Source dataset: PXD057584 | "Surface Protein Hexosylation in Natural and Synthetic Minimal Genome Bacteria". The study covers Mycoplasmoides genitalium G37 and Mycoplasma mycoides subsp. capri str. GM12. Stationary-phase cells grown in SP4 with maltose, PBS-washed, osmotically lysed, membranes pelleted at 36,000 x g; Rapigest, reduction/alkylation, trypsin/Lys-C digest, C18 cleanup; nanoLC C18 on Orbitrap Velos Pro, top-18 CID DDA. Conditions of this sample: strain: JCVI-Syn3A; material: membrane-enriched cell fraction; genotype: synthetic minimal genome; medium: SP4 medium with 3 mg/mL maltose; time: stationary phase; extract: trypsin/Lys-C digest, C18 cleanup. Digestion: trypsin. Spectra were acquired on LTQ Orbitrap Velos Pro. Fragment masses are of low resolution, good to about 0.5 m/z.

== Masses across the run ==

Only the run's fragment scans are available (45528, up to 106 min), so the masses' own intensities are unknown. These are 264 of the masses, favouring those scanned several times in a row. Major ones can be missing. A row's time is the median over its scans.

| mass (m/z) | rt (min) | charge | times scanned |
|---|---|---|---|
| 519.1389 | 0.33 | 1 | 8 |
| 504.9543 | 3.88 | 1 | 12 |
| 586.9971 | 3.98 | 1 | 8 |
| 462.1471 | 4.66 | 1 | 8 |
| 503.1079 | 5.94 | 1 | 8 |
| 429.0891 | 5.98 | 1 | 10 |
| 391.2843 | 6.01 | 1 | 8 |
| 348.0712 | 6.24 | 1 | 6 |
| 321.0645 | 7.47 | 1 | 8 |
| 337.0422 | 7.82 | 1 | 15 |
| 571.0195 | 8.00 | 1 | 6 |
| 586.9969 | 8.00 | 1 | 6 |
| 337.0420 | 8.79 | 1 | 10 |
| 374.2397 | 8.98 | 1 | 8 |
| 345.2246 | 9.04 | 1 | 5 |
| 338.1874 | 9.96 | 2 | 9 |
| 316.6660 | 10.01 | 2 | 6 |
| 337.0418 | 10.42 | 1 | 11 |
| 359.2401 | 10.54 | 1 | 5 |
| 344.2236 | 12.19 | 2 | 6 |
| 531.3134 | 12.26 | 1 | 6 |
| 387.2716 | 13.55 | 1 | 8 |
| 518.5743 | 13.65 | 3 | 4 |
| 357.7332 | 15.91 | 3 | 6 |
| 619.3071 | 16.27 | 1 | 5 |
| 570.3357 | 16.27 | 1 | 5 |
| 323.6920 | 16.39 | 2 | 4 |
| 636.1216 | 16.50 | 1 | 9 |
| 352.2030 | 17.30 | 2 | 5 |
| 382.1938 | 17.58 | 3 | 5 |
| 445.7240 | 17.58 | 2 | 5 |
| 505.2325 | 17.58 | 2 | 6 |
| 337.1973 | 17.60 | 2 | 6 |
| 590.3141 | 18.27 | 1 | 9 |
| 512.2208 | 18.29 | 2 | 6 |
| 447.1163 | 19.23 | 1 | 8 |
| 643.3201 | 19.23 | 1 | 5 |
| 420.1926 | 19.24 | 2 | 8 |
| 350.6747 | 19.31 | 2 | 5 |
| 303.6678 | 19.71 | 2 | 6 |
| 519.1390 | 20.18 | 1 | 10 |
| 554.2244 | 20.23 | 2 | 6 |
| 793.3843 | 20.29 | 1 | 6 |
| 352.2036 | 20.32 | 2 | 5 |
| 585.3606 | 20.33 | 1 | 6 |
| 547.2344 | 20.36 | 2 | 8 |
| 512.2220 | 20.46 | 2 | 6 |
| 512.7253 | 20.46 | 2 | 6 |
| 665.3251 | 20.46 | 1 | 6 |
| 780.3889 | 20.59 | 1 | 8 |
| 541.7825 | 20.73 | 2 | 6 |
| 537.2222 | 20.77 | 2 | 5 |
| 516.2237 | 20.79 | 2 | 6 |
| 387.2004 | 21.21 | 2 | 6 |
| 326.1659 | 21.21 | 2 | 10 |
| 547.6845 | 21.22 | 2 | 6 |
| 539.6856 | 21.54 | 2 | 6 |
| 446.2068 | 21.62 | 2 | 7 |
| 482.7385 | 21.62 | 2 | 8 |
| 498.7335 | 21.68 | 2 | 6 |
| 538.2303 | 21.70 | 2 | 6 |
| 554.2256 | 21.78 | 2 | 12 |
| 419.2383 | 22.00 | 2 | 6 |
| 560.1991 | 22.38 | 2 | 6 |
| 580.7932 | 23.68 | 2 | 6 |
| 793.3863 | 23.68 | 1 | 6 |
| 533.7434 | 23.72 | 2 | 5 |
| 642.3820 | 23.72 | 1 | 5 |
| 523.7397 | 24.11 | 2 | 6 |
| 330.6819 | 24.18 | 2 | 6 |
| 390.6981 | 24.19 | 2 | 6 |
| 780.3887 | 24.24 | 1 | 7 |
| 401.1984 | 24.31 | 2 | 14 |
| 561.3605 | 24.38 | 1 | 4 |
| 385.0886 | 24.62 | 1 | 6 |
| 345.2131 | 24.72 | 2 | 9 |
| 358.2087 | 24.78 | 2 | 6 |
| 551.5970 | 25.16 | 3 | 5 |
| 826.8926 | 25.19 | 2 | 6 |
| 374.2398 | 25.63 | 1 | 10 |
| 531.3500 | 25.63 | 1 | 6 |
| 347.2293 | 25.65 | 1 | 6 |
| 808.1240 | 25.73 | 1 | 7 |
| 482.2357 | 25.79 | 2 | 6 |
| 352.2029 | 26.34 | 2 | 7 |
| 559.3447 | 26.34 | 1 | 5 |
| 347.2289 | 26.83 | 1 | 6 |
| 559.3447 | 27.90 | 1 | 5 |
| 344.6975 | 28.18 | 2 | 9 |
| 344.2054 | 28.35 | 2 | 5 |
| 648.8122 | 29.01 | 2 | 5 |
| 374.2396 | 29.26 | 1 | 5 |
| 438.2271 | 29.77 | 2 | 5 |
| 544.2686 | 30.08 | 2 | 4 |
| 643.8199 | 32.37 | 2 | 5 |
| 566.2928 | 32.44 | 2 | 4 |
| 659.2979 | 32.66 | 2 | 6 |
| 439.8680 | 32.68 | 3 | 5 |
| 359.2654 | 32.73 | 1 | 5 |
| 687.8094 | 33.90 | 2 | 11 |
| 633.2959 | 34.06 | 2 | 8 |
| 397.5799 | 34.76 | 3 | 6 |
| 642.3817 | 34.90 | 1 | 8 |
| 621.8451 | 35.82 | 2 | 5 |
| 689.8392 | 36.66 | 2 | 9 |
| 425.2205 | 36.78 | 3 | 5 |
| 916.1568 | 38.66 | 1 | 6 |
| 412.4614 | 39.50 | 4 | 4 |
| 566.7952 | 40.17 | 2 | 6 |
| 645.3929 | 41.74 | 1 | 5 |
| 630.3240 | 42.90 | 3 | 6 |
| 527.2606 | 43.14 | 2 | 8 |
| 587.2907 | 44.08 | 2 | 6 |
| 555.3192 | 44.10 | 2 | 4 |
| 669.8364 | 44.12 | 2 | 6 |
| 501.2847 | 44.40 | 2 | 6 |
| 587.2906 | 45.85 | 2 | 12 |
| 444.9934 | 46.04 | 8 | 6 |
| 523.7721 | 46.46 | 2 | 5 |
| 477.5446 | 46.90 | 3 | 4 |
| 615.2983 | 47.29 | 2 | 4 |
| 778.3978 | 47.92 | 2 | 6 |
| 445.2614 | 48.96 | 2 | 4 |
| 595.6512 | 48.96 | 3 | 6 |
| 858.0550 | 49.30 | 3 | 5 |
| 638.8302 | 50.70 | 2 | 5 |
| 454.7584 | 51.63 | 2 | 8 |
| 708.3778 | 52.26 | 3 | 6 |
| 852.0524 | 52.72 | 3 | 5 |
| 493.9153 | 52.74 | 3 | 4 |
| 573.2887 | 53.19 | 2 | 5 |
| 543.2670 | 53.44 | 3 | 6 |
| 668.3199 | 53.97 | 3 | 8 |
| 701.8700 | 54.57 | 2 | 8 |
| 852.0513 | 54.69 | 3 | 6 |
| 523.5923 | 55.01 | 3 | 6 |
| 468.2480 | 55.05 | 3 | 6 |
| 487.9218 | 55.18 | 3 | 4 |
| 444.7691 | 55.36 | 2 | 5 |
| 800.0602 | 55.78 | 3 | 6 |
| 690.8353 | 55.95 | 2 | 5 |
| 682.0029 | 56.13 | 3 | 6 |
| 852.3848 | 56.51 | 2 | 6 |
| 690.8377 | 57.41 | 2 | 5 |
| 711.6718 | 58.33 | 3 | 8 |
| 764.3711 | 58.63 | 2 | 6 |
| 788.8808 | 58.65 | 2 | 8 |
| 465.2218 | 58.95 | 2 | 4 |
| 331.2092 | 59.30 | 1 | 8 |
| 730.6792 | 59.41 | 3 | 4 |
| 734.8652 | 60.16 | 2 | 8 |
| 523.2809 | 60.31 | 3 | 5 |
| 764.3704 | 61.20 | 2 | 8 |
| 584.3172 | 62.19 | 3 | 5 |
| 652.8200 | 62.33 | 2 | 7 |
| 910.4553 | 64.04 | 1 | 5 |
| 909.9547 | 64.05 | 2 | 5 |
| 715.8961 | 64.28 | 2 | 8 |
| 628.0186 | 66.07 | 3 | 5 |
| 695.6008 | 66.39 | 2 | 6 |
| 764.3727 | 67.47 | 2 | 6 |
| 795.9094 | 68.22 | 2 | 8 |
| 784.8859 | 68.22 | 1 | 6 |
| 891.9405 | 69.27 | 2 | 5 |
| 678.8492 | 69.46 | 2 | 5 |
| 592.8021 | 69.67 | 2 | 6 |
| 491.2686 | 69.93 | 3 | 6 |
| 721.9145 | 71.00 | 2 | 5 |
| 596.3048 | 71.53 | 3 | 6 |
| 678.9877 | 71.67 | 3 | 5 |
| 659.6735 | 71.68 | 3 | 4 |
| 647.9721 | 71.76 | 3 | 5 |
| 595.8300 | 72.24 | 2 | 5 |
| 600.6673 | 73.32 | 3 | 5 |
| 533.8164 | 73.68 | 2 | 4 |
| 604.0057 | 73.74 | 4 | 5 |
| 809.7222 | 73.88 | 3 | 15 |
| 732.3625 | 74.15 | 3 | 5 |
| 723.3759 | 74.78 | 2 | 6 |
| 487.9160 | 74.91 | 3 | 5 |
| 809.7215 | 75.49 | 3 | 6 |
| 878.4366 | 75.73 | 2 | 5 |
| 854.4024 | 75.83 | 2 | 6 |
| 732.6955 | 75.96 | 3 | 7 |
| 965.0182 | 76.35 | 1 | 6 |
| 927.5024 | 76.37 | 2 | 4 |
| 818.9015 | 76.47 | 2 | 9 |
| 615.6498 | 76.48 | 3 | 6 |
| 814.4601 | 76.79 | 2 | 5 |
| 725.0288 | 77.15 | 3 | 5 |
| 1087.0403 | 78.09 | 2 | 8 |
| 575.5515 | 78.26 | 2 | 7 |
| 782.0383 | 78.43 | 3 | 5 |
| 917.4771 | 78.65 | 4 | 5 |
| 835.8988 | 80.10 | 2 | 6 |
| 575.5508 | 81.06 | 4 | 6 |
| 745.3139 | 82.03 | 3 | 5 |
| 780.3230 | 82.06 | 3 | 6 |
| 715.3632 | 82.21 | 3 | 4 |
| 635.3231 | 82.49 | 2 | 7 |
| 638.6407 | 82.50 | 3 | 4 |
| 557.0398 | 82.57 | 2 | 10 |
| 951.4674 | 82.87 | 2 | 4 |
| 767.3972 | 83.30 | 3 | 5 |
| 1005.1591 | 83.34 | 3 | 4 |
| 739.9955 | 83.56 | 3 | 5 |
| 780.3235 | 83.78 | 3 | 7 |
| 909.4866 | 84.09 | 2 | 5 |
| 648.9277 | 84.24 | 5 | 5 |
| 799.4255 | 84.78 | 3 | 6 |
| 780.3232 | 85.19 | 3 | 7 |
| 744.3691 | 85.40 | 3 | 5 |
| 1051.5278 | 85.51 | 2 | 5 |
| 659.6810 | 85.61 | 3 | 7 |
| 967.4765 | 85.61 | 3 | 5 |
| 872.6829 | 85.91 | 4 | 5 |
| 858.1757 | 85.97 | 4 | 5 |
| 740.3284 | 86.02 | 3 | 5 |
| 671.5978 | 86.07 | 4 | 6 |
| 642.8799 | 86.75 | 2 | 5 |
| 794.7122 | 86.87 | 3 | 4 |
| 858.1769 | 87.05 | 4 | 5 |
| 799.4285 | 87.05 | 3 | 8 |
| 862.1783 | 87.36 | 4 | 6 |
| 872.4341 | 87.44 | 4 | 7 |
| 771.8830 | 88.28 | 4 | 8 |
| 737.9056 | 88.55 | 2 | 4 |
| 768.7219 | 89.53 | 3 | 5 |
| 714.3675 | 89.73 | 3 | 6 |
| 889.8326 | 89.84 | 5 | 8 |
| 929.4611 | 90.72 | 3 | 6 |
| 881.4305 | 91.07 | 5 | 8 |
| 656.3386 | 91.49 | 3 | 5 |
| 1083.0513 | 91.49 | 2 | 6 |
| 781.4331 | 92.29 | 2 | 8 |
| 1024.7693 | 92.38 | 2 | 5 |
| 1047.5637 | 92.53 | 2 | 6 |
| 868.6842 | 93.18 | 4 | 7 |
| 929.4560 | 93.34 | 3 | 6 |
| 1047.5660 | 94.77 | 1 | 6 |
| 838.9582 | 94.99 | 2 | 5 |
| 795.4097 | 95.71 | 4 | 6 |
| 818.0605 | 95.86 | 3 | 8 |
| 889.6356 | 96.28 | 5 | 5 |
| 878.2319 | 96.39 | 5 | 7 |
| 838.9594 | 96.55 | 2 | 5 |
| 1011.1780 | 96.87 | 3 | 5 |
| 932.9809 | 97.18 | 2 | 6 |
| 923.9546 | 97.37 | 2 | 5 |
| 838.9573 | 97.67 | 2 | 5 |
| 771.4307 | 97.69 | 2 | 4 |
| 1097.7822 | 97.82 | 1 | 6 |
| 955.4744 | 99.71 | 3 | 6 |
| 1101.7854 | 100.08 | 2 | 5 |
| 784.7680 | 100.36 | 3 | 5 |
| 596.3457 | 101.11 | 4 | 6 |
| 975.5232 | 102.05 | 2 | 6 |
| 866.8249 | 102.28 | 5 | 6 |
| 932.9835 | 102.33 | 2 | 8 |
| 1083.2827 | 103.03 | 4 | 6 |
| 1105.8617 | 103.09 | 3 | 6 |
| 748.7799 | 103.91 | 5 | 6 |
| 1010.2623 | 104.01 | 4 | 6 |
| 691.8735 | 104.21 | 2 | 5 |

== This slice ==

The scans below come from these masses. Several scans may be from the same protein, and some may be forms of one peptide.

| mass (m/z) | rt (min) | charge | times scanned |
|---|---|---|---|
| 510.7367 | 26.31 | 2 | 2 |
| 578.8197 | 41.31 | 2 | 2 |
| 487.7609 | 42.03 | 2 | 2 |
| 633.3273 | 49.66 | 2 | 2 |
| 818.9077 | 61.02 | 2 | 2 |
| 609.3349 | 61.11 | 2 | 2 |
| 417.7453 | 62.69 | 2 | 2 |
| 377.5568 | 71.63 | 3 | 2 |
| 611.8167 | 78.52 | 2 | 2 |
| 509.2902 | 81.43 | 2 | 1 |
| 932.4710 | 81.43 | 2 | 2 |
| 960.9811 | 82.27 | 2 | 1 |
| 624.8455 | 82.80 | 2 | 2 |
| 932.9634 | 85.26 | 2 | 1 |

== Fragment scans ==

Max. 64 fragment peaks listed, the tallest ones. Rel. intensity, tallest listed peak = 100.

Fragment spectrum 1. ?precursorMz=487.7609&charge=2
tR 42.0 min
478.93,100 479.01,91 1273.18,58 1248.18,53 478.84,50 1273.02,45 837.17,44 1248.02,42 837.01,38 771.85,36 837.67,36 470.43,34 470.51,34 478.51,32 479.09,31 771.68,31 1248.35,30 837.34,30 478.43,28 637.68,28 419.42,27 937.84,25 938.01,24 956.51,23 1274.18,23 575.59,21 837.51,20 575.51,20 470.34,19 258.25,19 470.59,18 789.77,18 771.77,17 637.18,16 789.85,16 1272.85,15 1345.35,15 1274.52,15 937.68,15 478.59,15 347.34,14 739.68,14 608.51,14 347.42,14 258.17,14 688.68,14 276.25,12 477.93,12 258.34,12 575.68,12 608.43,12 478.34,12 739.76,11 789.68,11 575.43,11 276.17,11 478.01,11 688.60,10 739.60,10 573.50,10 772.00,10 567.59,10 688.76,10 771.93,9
Identified fragments: 575.51 is y5 | 688.60 is y6 | 789.68 is y7 | 478.93 is precursor-H2O^2+
Possible identities: {"ANTLLEDAK": "about even"}
Source protein: ATP synthase subunit b (atpF, Q6MS90, Mycoplasma mycoides), if the peptide is right

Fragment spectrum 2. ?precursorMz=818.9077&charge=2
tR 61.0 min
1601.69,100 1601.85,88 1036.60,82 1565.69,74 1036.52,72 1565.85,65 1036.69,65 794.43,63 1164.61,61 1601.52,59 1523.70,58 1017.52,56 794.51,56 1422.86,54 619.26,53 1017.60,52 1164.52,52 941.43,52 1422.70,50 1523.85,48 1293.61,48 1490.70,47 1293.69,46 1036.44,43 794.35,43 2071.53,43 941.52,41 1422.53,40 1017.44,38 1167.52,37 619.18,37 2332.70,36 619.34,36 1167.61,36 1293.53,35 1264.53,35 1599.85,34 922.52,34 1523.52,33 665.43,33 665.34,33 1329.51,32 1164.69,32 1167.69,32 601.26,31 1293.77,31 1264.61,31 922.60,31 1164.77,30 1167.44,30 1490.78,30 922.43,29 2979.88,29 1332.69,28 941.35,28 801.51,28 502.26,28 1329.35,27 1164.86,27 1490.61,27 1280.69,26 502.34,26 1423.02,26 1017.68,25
Identified fragments: 502.26 is y4 | 665.43 is y5 | 794.43 is y6 | 922.52 is y7 | 1036.60 is y8 | 1164.61 is y9 | 1293.61 is y10 | 1422.86 is y11 | 1523.70 is y12 | 601.26 is b5 | 1264.53 is b10 | 1490.70 is b12
Possible identities: {"ITEEQNQEYELLK": "almost certain"}
Source protein: Uncharacterized protein (TS59_0411, A0AAE2EHX7, Mycoplasma mycoides)

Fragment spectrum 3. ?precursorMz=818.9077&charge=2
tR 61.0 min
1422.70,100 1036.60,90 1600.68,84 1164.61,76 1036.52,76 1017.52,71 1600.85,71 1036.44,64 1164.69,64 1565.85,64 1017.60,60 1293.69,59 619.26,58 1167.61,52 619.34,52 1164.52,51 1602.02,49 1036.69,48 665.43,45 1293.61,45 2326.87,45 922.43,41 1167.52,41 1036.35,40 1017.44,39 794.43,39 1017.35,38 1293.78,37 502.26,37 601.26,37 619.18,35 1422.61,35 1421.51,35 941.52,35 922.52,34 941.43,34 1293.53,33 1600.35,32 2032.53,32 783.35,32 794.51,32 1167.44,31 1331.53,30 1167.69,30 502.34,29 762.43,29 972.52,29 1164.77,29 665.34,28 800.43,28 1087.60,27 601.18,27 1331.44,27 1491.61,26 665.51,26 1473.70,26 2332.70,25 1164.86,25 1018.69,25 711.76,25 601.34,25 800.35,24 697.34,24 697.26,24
The same precursor as scan 2 and at about the same time. Shared peaks include that scan's y4, y5, y6, y7, y8, y9, y10 and y11.
Identified fragments: 502.26 is y4 | 665.43 is y5 | 794.43 is y6 | 922.43 is y7 | 1036.60 is y8 | 1164.61 is y9 | 1293.69 is y10 | 1422.70 is y11 | 711.76 is y11^2+ | 762.43 is y12^2+ | 601.26 is b5 | 972.52 is b8 | 697.34 is b6-H2O | 1473.70 is b12-NH3
Possible identities: {"ITEEQNQEYELLK": "almost certain"}
Source protein: Uncharacterized protein (TS59_0411, A0AAE2EHX7, Mycoplasma mycoides)

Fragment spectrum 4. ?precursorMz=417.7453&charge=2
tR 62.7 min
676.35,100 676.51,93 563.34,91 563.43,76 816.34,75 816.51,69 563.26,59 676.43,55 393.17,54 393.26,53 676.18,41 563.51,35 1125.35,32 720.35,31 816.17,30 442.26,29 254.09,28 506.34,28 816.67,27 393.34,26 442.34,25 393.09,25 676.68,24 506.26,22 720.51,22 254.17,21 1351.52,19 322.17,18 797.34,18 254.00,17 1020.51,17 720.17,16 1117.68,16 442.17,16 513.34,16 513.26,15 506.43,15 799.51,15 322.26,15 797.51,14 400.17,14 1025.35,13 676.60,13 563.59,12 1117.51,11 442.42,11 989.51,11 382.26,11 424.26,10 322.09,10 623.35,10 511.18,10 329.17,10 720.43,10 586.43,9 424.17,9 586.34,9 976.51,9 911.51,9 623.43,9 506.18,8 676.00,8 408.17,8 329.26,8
Identified fragments: 322.17 is y2 | 563.34 is y5 | 676.35 is y6 | 513.34 is b6 | 254.09 is b3-H2O
Possible identities: {"TGLAAVFR": "about even", "TGLAVAFR": "less likely"}
Two adjacent residues could be the other way round.
Source protein: DUF31 domain-containing protein (TS59_0687, A0AAE2JST5, Mycoplasma mycoides), if the peptide is right

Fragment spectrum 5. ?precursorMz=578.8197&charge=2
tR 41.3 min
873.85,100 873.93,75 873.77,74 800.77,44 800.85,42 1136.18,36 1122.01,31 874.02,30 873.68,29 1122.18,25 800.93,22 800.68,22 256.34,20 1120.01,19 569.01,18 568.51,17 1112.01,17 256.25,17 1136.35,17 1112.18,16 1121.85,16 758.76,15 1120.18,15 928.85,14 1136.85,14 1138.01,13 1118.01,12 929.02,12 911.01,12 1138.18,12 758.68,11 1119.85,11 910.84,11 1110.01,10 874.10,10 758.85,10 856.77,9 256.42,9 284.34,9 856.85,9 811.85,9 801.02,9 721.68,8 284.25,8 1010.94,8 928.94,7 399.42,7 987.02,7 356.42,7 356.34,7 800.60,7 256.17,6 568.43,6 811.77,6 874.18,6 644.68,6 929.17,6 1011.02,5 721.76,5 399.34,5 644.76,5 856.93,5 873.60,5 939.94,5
Identified fragments: 644.68 is y6 | 758.76 is y7 | 873.85 is y8 | 284.34 is b2 | 399.42 is b3 | 811.85 is b7 | 939.94 is b8 | 1010.94 is b9 | 856.77 is y8-NH3 | 256.34 is a2
Possible identities: {"[+57.0215]-IIDNANLQAK": "about even"}
Source protein: ATP synthase subunit b (atpF, Q6MS90, Mycoplasma mycoides), if the peptide is right

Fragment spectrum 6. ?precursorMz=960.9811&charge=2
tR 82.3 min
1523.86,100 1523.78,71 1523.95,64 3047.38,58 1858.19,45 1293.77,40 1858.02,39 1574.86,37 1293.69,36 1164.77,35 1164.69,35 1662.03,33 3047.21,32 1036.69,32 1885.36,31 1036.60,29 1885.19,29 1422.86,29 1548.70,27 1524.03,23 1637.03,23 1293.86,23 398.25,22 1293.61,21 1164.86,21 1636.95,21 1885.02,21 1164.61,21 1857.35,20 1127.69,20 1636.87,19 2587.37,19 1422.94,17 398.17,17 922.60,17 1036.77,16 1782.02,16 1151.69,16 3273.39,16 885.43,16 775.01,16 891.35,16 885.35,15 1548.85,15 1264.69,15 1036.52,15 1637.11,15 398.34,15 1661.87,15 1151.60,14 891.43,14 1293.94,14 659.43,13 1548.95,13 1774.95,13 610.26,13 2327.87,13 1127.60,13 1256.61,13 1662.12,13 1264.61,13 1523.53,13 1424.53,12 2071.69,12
Relative to scan 2, this peptide measures about 284.15 Da heavier. Shared peaks include that scan's y7, y8, y9, y10, y11 and y12. Moved by the same mass: that scan's b5 to 885.43 (b7 here), b10 to 1548.70 (b12 here), b12 to 1774.95 (b14 here).
Identified fragments: 922.60 is y7 | 1036.69 is y8 | 1164.77 is y9 | 1293.77 is y10 | 1422.86 is y11 | 1523.86 is y12 | 1637.03 is y13 | 398.25 is b3 | 885.43 is b7 | 1127.69 is b9 | 1256.61 is b10 | 1548.70 is b12 | 1662.03 is b13 | 1774.95 is b14 | 610.26 is b5-H2O
Possible identities: {"[+57.0215]-NLITEEQNQEYELLK": "more likely than not"}
Source protein: Uncharacterized protein (TS59_0411, A0AAE2EHX7, Mycoplasma mycoides), if the peptide is right

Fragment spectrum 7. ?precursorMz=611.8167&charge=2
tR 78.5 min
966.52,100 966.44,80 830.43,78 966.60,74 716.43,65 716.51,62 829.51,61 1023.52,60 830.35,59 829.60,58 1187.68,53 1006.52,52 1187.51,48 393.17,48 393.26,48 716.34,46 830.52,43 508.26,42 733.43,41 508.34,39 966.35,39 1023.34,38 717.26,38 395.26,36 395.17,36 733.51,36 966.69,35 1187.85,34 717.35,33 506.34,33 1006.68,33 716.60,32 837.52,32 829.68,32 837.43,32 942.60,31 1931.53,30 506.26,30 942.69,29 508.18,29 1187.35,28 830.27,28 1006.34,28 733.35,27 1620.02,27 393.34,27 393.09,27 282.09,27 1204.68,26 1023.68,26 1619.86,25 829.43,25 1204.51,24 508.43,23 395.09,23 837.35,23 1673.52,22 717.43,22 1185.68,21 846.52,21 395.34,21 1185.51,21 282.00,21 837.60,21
Identified fragments: 393.17 is y3 | 506.34 is y4 | 733.43 is y6 | 846.52 is y7 | 1006.52 is y8 | 830.43 is b7 | 829.43 is y7-NH3
Possible identities: {"DTC[+57.0215]LQVIFAR": "highly likely"}
Source protein: Proline--tRNA ligase (proS, Q6MTR9, Mycoplasma mycoides)

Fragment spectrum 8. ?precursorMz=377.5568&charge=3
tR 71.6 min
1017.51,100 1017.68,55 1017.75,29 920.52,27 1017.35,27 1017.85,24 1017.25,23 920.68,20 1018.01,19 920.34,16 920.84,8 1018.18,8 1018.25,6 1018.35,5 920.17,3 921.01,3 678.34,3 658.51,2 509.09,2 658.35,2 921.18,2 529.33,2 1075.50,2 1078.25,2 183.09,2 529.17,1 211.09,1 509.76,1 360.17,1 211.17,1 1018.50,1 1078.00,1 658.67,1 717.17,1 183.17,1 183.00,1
Identified fragments: 658.51 is y5 | 920.52 is y7 | 1017.51 is y8 | 509.09 is y8^2+
Possible identities: {"LPFDEIIKR": "more likely than not"}
Source protein: Uncharacterized protein (TS59_0411, A0AAE2EHX7, Mycoplasma mycoides), if the peptide is right

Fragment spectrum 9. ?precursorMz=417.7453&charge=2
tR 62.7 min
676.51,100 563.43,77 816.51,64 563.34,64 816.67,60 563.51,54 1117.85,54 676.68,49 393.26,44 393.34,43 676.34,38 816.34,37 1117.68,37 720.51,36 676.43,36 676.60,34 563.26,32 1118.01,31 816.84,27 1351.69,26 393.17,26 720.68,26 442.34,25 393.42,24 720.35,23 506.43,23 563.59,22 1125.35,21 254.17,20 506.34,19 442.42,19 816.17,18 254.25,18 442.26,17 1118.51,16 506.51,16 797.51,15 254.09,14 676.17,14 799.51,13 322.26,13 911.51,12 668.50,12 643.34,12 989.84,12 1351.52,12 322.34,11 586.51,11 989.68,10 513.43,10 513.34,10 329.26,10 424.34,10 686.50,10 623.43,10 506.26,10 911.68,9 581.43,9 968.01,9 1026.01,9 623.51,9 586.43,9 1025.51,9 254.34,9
Identified fragments: 322.26 is y2 | 563.43 is y5 | 676.51 is y6 | 513.43 is b6 | 254.17 is b3-H2O
Possible identities: {"TGLAAVFR": "more likely than not", "TGLAVAFR": "less likely"}
Two adjacent residues could be the other way round.
Source protein: DUF31 domain-containing protein (TS59_0687, A0AAE2JST5, Mycoplasma mycoides), if the peptide is right

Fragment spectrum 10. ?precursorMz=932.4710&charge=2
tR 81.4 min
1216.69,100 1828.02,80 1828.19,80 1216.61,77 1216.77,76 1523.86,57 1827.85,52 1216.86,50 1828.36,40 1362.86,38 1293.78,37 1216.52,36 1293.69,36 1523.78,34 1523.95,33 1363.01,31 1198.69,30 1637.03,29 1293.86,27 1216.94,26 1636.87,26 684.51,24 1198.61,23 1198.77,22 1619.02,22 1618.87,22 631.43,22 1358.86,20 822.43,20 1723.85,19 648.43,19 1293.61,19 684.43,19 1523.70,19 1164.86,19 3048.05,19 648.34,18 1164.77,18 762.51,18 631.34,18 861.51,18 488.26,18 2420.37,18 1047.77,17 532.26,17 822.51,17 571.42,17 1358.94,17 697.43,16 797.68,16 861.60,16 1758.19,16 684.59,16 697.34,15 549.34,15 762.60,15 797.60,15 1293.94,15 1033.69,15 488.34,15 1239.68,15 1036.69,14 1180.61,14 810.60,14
Against scan 2, the neutral mass is about 227.13 Da heavier. Recurring here: that scan's y8, y9, y10 and y12.
Identified fragments: 1036.69 is y8 | 1164.86 is y9 | 1293.78 is y10 | 1523.86 is y12 | 762.51 is y12^2+ | 1637.03 is y13 | 571.42 is b5 | 1362.86 is b11 | 648.43 is y5-NH3 | 1619.02 is y13-H2O | 810.60 is b7-H2O
Possible identities: {"NLITEEQNQEYELLK": "highly likely"}
Source protein: Uncharacterized protein (TS59_0411, A0AAE2EHX7, Mycoplasma mycoides)

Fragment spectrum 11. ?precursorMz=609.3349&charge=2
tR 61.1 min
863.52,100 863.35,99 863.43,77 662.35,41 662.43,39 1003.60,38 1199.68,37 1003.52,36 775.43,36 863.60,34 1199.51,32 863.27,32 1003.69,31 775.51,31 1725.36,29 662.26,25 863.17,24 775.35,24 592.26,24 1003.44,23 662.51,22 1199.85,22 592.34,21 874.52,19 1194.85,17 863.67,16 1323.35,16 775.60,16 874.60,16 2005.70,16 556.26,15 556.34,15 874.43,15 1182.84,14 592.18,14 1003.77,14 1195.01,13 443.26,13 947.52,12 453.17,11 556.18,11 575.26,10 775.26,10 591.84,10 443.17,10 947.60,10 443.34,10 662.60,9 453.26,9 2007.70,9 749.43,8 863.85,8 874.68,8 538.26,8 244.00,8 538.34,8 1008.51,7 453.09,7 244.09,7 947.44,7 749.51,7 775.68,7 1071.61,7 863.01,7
Identified fragments: 575.26 is y5 | 662.35 is y6 | 775.43 is y7 | 874.52 is y8 | 1003.60 is y9 | 443.26 is b4 | 556.26 is b5 | 1071.61 is b10 | 538.26 is b5-H2O
Possible identities: {"ITEVLSDAIEK": "highly likely"}
Source protein: ATP synthase subunit b (atpF, Q6MS90, Mycoplasma mycoides)

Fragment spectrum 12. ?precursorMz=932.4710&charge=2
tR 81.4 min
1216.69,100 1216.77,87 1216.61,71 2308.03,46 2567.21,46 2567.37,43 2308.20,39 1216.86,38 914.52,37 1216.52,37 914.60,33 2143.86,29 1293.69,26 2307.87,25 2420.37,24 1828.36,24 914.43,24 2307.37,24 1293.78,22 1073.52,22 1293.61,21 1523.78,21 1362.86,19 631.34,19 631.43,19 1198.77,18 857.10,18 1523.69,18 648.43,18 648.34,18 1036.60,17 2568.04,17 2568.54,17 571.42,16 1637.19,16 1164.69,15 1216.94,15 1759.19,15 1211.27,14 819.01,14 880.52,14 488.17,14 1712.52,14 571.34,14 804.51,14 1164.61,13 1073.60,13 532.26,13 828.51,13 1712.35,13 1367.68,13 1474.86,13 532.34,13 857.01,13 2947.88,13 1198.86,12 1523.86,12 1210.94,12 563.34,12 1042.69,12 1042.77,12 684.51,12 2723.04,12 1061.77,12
Same precursor as scan 10 and at about the same time. Shared peaks include scan 10's b5, b11, y8, y9, y10 and y12.
Identified fragments: 1036.60 is y8 | 1164.69 is y9 | 1293.69 is y10 | 1523.78 is y12 | 819.01 is y13^2+ | 571.42 is b5 | 828.51 is b7 | 1362.86 is b11 | 648.43 is y5-NH3 | 914.52 is a8
Possible identities: {"NLITEEQNQEYELLK": "highly likely"}
Source protein: Uncharacterized protein (TS59_0411, A0AAE2EHX7, Mycoplasma mycoides)

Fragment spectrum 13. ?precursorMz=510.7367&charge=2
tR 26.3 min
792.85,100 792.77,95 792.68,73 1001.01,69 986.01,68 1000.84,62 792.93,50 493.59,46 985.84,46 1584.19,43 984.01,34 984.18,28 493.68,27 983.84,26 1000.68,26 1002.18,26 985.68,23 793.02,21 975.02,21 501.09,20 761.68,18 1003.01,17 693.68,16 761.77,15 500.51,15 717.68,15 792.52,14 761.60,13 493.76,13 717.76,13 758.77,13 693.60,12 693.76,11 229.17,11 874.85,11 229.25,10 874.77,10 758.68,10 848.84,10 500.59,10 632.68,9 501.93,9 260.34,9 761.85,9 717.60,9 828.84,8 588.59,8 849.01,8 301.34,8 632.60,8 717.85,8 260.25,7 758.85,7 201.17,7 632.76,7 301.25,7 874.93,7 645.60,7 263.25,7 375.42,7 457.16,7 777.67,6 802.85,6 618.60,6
Identified fragments: 260.34 is y2 | 375.42 is y3 | 632.68 is y5 | 792.85 is y6 | 229.25 is b2 | 761.68 is b6 | 874.85 is b7 | 500.51 is b4-H2O | 618.60 is a5
Possible identities: {"VEC[+57.0215]EQDIK": "highly likely"}
Source protein: Proline--tRNA ligase (proS, Q6MTR9, Mycoplasma mycoides)

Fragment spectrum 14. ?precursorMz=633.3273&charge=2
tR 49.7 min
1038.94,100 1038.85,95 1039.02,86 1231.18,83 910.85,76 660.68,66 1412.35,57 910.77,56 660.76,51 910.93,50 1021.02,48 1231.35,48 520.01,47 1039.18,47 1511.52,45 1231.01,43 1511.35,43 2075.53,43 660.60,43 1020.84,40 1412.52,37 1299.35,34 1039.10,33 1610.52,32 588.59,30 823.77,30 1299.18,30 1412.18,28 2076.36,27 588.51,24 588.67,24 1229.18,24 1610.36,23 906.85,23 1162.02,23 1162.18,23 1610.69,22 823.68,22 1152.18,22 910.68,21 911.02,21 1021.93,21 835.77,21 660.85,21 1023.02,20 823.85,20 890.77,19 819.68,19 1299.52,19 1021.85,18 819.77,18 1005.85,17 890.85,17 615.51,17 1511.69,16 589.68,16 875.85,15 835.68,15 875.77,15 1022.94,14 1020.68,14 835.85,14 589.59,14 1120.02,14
Identified fragments: 589.68 is y5 | 660.68 is y6 | 823.77 is y7 | 910.85 is y8 | 1038.94 is y9 | 520.01 is y9^2+ | 1120.02 is b10 | 588.59 is b5-H2O
Possible identities: {"NIQSYAQNSIK": "highly likely"}
Source protein: ATP synthase subunit b (atpF, Q6MS90, Mycoplasma mycoides)

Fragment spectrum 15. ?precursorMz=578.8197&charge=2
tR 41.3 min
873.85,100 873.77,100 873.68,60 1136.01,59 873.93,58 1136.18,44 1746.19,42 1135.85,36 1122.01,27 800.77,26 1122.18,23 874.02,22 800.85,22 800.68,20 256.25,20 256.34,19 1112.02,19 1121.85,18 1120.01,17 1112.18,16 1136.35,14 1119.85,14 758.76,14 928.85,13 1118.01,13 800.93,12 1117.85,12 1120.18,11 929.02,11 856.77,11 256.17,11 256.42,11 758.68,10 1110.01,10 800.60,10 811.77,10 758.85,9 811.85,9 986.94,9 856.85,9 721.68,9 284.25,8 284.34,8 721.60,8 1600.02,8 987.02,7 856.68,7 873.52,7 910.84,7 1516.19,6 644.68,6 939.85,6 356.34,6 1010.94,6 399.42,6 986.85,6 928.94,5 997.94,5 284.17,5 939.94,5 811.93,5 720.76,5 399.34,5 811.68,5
Identified fragments: 644.68 is y6 | 758.76 is y7 | 873.85 is y8 | 986.94 is y9 | 284.25 is b2 | 399.42 is b3 | 811.77 is b7 | 939.85 is b8 | 1010.94 is b9 | 856.77 is y8-NH3 | 256.34 is a2
Possible identities: {"[+57.0215]-IIDNANLQAK": "about even"}
Source protein: ATP synthase subunit b (atpF, Q6MS90, Mycoplasma mycoides), if the peptide is right

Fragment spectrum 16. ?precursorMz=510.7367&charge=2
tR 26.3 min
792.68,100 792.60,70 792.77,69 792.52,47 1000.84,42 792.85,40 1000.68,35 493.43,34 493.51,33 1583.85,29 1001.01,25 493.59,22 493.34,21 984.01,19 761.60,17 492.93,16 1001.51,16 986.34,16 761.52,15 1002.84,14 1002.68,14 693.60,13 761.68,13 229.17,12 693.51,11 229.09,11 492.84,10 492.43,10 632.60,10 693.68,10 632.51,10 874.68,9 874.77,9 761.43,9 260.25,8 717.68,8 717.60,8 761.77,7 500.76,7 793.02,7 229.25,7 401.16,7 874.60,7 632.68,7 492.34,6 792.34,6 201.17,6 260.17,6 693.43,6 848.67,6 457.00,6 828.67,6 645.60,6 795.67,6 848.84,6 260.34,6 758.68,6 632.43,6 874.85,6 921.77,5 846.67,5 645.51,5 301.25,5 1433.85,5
The same precursor as scan 13 and at about the same time. Shared peaks include scan 13's b2, b6, b7, y2, y5 and y6.
Identified fragments: 260.25 is y2 | 632.60 is y5 | 792.68 is y6 | 921.77 is y7 | 229.17 is b2 | 761.60 is b6 | 874.68 is b7 | 846.67 is a7
Possible identities: {"VEC[+57.0215]EQDIK": "highly likely"}
Source protein: Proline--tRNA ligase (proS, Q6MTR9, Mycoplasma mycoides)

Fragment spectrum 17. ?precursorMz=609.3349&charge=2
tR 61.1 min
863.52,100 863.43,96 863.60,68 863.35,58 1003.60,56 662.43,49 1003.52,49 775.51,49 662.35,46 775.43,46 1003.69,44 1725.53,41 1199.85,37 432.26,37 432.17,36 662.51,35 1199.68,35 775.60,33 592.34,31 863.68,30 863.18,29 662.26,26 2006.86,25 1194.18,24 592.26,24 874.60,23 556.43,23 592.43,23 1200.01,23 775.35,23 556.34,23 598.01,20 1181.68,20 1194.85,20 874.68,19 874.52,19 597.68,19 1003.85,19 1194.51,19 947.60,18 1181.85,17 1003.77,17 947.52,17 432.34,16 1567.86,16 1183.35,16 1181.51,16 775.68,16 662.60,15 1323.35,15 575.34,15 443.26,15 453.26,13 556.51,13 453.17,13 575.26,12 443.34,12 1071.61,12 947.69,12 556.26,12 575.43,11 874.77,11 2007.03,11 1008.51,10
Same precursor as scan 11 and at about the same time. Shared peaks include scan 11's b4, b5, b10, y5, y6, y7, y8 and y9.
Identified fragments: 575.34 is y5 | 662.43 is y6 | 775.51 is y7 | 874.60 is y8 | 1003.60 is y9 | 443.26 is b4 | 556.43 is b5 | 1071.61 is b10
Possible identities: {"ITEVLSDAIEK": "highly likely"}
Source protein: ATP synthase subunit b (atpF, Q6MS90, Mycoplasma mycoides)

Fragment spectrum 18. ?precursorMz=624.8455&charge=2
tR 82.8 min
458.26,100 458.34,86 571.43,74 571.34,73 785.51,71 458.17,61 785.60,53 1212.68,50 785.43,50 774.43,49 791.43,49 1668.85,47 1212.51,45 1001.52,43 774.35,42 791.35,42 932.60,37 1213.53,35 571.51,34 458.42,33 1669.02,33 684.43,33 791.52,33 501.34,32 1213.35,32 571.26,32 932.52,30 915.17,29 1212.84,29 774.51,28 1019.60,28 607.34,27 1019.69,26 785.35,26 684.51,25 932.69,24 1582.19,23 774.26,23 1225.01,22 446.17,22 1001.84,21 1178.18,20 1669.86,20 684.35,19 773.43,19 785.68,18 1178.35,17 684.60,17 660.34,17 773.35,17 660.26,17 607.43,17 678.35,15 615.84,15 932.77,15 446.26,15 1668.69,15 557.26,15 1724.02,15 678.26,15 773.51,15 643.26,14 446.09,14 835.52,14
Identified fragments: 458.26 is y4 | 571.43 is y5 | 684.43 is y6 | 785.51 is y7 | 932.60 is y8 | 1019.60 is y9 | 678.35 is b6 | 791.43 is b7 | 1001.52 is b9 | 446.17 is b4-H2O | 660.34 is b6-H2O | 773.43 is b7-H2O | 774.35 is b7-NH3 | 615.84 is precursor-H2O^2+
Possible identities: {"DNSFTILPLTK": "almost certain"}
Source protein: ATP synthase gamma chain (TS59_0684, A0AAE2EJ26, Mycoplasma mycoides)

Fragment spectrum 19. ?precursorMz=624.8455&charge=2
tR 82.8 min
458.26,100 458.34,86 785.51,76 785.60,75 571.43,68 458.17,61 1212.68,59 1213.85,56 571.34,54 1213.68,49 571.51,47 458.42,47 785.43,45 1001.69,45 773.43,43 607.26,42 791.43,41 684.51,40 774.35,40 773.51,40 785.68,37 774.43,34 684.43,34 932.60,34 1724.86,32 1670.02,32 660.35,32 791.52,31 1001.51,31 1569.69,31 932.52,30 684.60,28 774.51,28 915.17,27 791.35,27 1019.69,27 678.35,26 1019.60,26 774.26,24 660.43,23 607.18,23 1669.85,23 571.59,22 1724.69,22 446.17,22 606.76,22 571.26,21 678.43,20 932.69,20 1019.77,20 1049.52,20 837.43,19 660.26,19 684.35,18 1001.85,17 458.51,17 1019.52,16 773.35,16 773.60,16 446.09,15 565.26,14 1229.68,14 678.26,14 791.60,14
The same precursor as scan 18 and at about the same time. Recurring here: that scan's b7, b9, y4, y5, y6, y7, y8 and y9.
Identified fragments: 458.26 is y4 | 571.43 is y5 | 684.51 is y6 | 785.51 is y7 | 932.60 is y8 | 1019.69 is y9 | 565.26 is b5 | 678.35 is b6 | 791.43 is b7 | 1001.69 is b9 | 446.17 is b4-H2O | 660.35 is b6-H2O | 773.43 is b7-H2O | 774.51 is b7-NH3
Possible identities: {"DNSFTILPLTK": "almost certain"}
Source protein: ATP synthase gamma chain (TS59_0684, A0AAE2EJ26, Mycoplasma mycoides)

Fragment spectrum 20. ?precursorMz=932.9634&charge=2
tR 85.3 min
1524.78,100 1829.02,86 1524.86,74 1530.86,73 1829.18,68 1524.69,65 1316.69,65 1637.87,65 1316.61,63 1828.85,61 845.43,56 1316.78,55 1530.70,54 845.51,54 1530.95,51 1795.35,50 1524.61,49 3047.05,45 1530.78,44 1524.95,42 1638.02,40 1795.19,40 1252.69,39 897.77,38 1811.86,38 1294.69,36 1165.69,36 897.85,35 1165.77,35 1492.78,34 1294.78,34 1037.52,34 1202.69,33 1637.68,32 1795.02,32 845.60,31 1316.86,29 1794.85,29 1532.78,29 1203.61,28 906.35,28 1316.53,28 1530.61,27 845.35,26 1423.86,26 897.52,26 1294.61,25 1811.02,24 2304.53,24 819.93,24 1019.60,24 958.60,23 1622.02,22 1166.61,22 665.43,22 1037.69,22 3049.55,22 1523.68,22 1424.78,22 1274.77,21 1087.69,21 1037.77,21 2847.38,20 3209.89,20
Identified fragments: 665.43 is y5 | 1037.52 is y8 | 1165.69 is y9 | 1294.69 is y10 | 1423.86 is y11 | 1524.78 is y12 | 1637.87 is y13 | 1492.78 is b12 | 1019.60 is y8-H2O | 1424.78 is y11 isotope
Possible identities: {"NLITEEQNQ[+0.9840]EYELLK": "about even", "NLITEEQN[+0.9840]QEYELLK": "less likely"}
The fragments leave the site open.
Source protein: Uncharacterized protein (TS59_0411, A0AAE2EHX7, Mycoplasma mycoides)

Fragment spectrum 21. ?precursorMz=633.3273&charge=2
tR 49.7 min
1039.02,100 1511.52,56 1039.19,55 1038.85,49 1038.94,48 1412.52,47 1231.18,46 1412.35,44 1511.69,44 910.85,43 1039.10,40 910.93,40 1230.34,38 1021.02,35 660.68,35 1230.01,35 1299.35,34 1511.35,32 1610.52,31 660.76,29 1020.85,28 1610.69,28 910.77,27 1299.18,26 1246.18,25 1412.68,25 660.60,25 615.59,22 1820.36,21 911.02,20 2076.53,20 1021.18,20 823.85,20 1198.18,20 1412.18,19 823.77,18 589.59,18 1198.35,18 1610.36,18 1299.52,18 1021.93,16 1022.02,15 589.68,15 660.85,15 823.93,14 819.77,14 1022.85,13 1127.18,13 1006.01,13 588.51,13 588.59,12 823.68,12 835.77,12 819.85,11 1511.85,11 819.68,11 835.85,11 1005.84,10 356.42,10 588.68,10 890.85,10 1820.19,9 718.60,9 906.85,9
The same precursor as scan 14 and at about the same time. Recurring here: that scan's y5, y6, y7, y8 and y9.
Identified fragments: 589.68 is y5 | 660.68 is y6 | 823.85 is y7 | 910.85 is y8 | 1039.02 is y9 | 356.42 is b3 | 1020.85 is y9-H2O | 588.59 is b5-H2O
Possible identities: {"NIQSYAQNSIK": "highly likely"}
Source protein: ATP synthase subunit b (atpF, Q6MS90, Mycoplasma mycoides)

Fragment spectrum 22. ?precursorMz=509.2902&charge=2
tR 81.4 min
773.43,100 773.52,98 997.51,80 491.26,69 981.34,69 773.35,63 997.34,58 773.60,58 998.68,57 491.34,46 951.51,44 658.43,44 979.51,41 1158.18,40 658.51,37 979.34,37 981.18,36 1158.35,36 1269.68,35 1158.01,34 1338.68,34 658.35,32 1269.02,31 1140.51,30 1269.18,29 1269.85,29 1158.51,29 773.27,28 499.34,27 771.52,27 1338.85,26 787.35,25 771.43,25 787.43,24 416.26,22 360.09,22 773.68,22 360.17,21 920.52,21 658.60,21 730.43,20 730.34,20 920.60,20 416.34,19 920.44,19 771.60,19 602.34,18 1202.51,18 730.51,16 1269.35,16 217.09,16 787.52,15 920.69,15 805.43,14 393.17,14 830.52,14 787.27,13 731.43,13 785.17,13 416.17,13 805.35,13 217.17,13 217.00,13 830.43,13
Identified fragments: 416.26 is y3 | 658.43 is y5 | 773.43 is y6 | 920.52 is y7 | 360.09 is b3 | 602.34 is b5 | 217.09 is a2
Possible identities: {"PFDEIIKR": "about even"}
Source protein: Uncharacterized protein (TS59_0411, A0AAE2EHX7, Mycoplasma mycoides), if the peptide is right

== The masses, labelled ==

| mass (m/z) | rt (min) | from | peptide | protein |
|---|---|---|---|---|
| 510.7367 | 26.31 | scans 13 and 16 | VEC[+57.0215]EQDIK | proS |
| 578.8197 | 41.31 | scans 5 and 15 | [+57.0215]-IIDNANLQAK (only a guess) | atpF, if the peptide is right |
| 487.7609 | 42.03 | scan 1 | ANTLLEDAK (only a guess) | atpF, if the peptide is right |
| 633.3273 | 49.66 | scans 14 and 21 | NIQSYAQNSIK | atpF |
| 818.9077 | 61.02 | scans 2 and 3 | ITEEQNQEYELLK | Uncharacterized protein (A0AAE2EHX7) |
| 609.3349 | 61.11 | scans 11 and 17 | ITEVLSDAIEK | atpF |
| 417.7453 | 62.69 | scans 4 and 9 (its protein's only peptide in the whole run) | TGLAAVFR (uncertain) | DUF31 domain-containing protein (A0AAE2JST5), if the peptide is right (rests on one peptide) |
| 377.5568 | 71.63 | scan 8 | LPFDEIIKR (uncertain) | Uncharacterized protein (A0AAE2EHX7), if the peptide is right |
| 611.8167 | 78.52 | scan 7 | DTC[+57.0215]LQVIFAR | proS |
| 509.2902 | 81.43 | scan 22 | PFDEIIKR (uncertain) | Uncharacterized protein (A0AAE2EHX7), if the peptide is right |
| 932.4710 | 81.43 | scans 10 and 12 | NLITEEQNQEYELLK | Uncharacterized protein (A0AAE2EHX7) |
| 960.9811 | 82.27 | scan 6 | [+57.0215]-NLITEEQNQEYELLK (uncertain) | Uncharacterized protein (A0AAE2EHX7), if the peptide is right |
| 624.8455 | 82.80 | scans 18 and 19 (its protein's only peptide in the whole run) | DNSFTILPLTK | ATP synthase gamma chain (A0AAE2EJ26) (rests on one peptide) |
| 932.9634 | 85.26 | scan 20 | NLITEEQNQ[+0.9840]EYELLK (site uncertain) | Uncharacterized protein (A0AAE2EHX7) |

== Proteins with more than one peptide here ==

- Scans 2, 3, 10, 12 and 20: 2 peptides of Uncharacterized protein (TS59_0411, A0AAE2EHX7, Mycoplasma mycoides). These scans cover residues 27-41 of its 50 residues. Scans 6, 8 and 22 may belong here too.
- Scans 7, 13 and 16: 2 peptides of Proline--tRNA ligase (proS, Q6MTR9, Mycoplasma mycoides). These scans cover residues 429-436 and 463-472 of its 474 residues.
- Scans 11, 14, 17 and 21: 2 peptides of ATP synthase subunit b (atpF, Q6MS90, Mycoplasma mycoides). These scans cover residues 64-74 and 124-134 of its 181 residues. Scans 1, 5 and 15 may belong here too.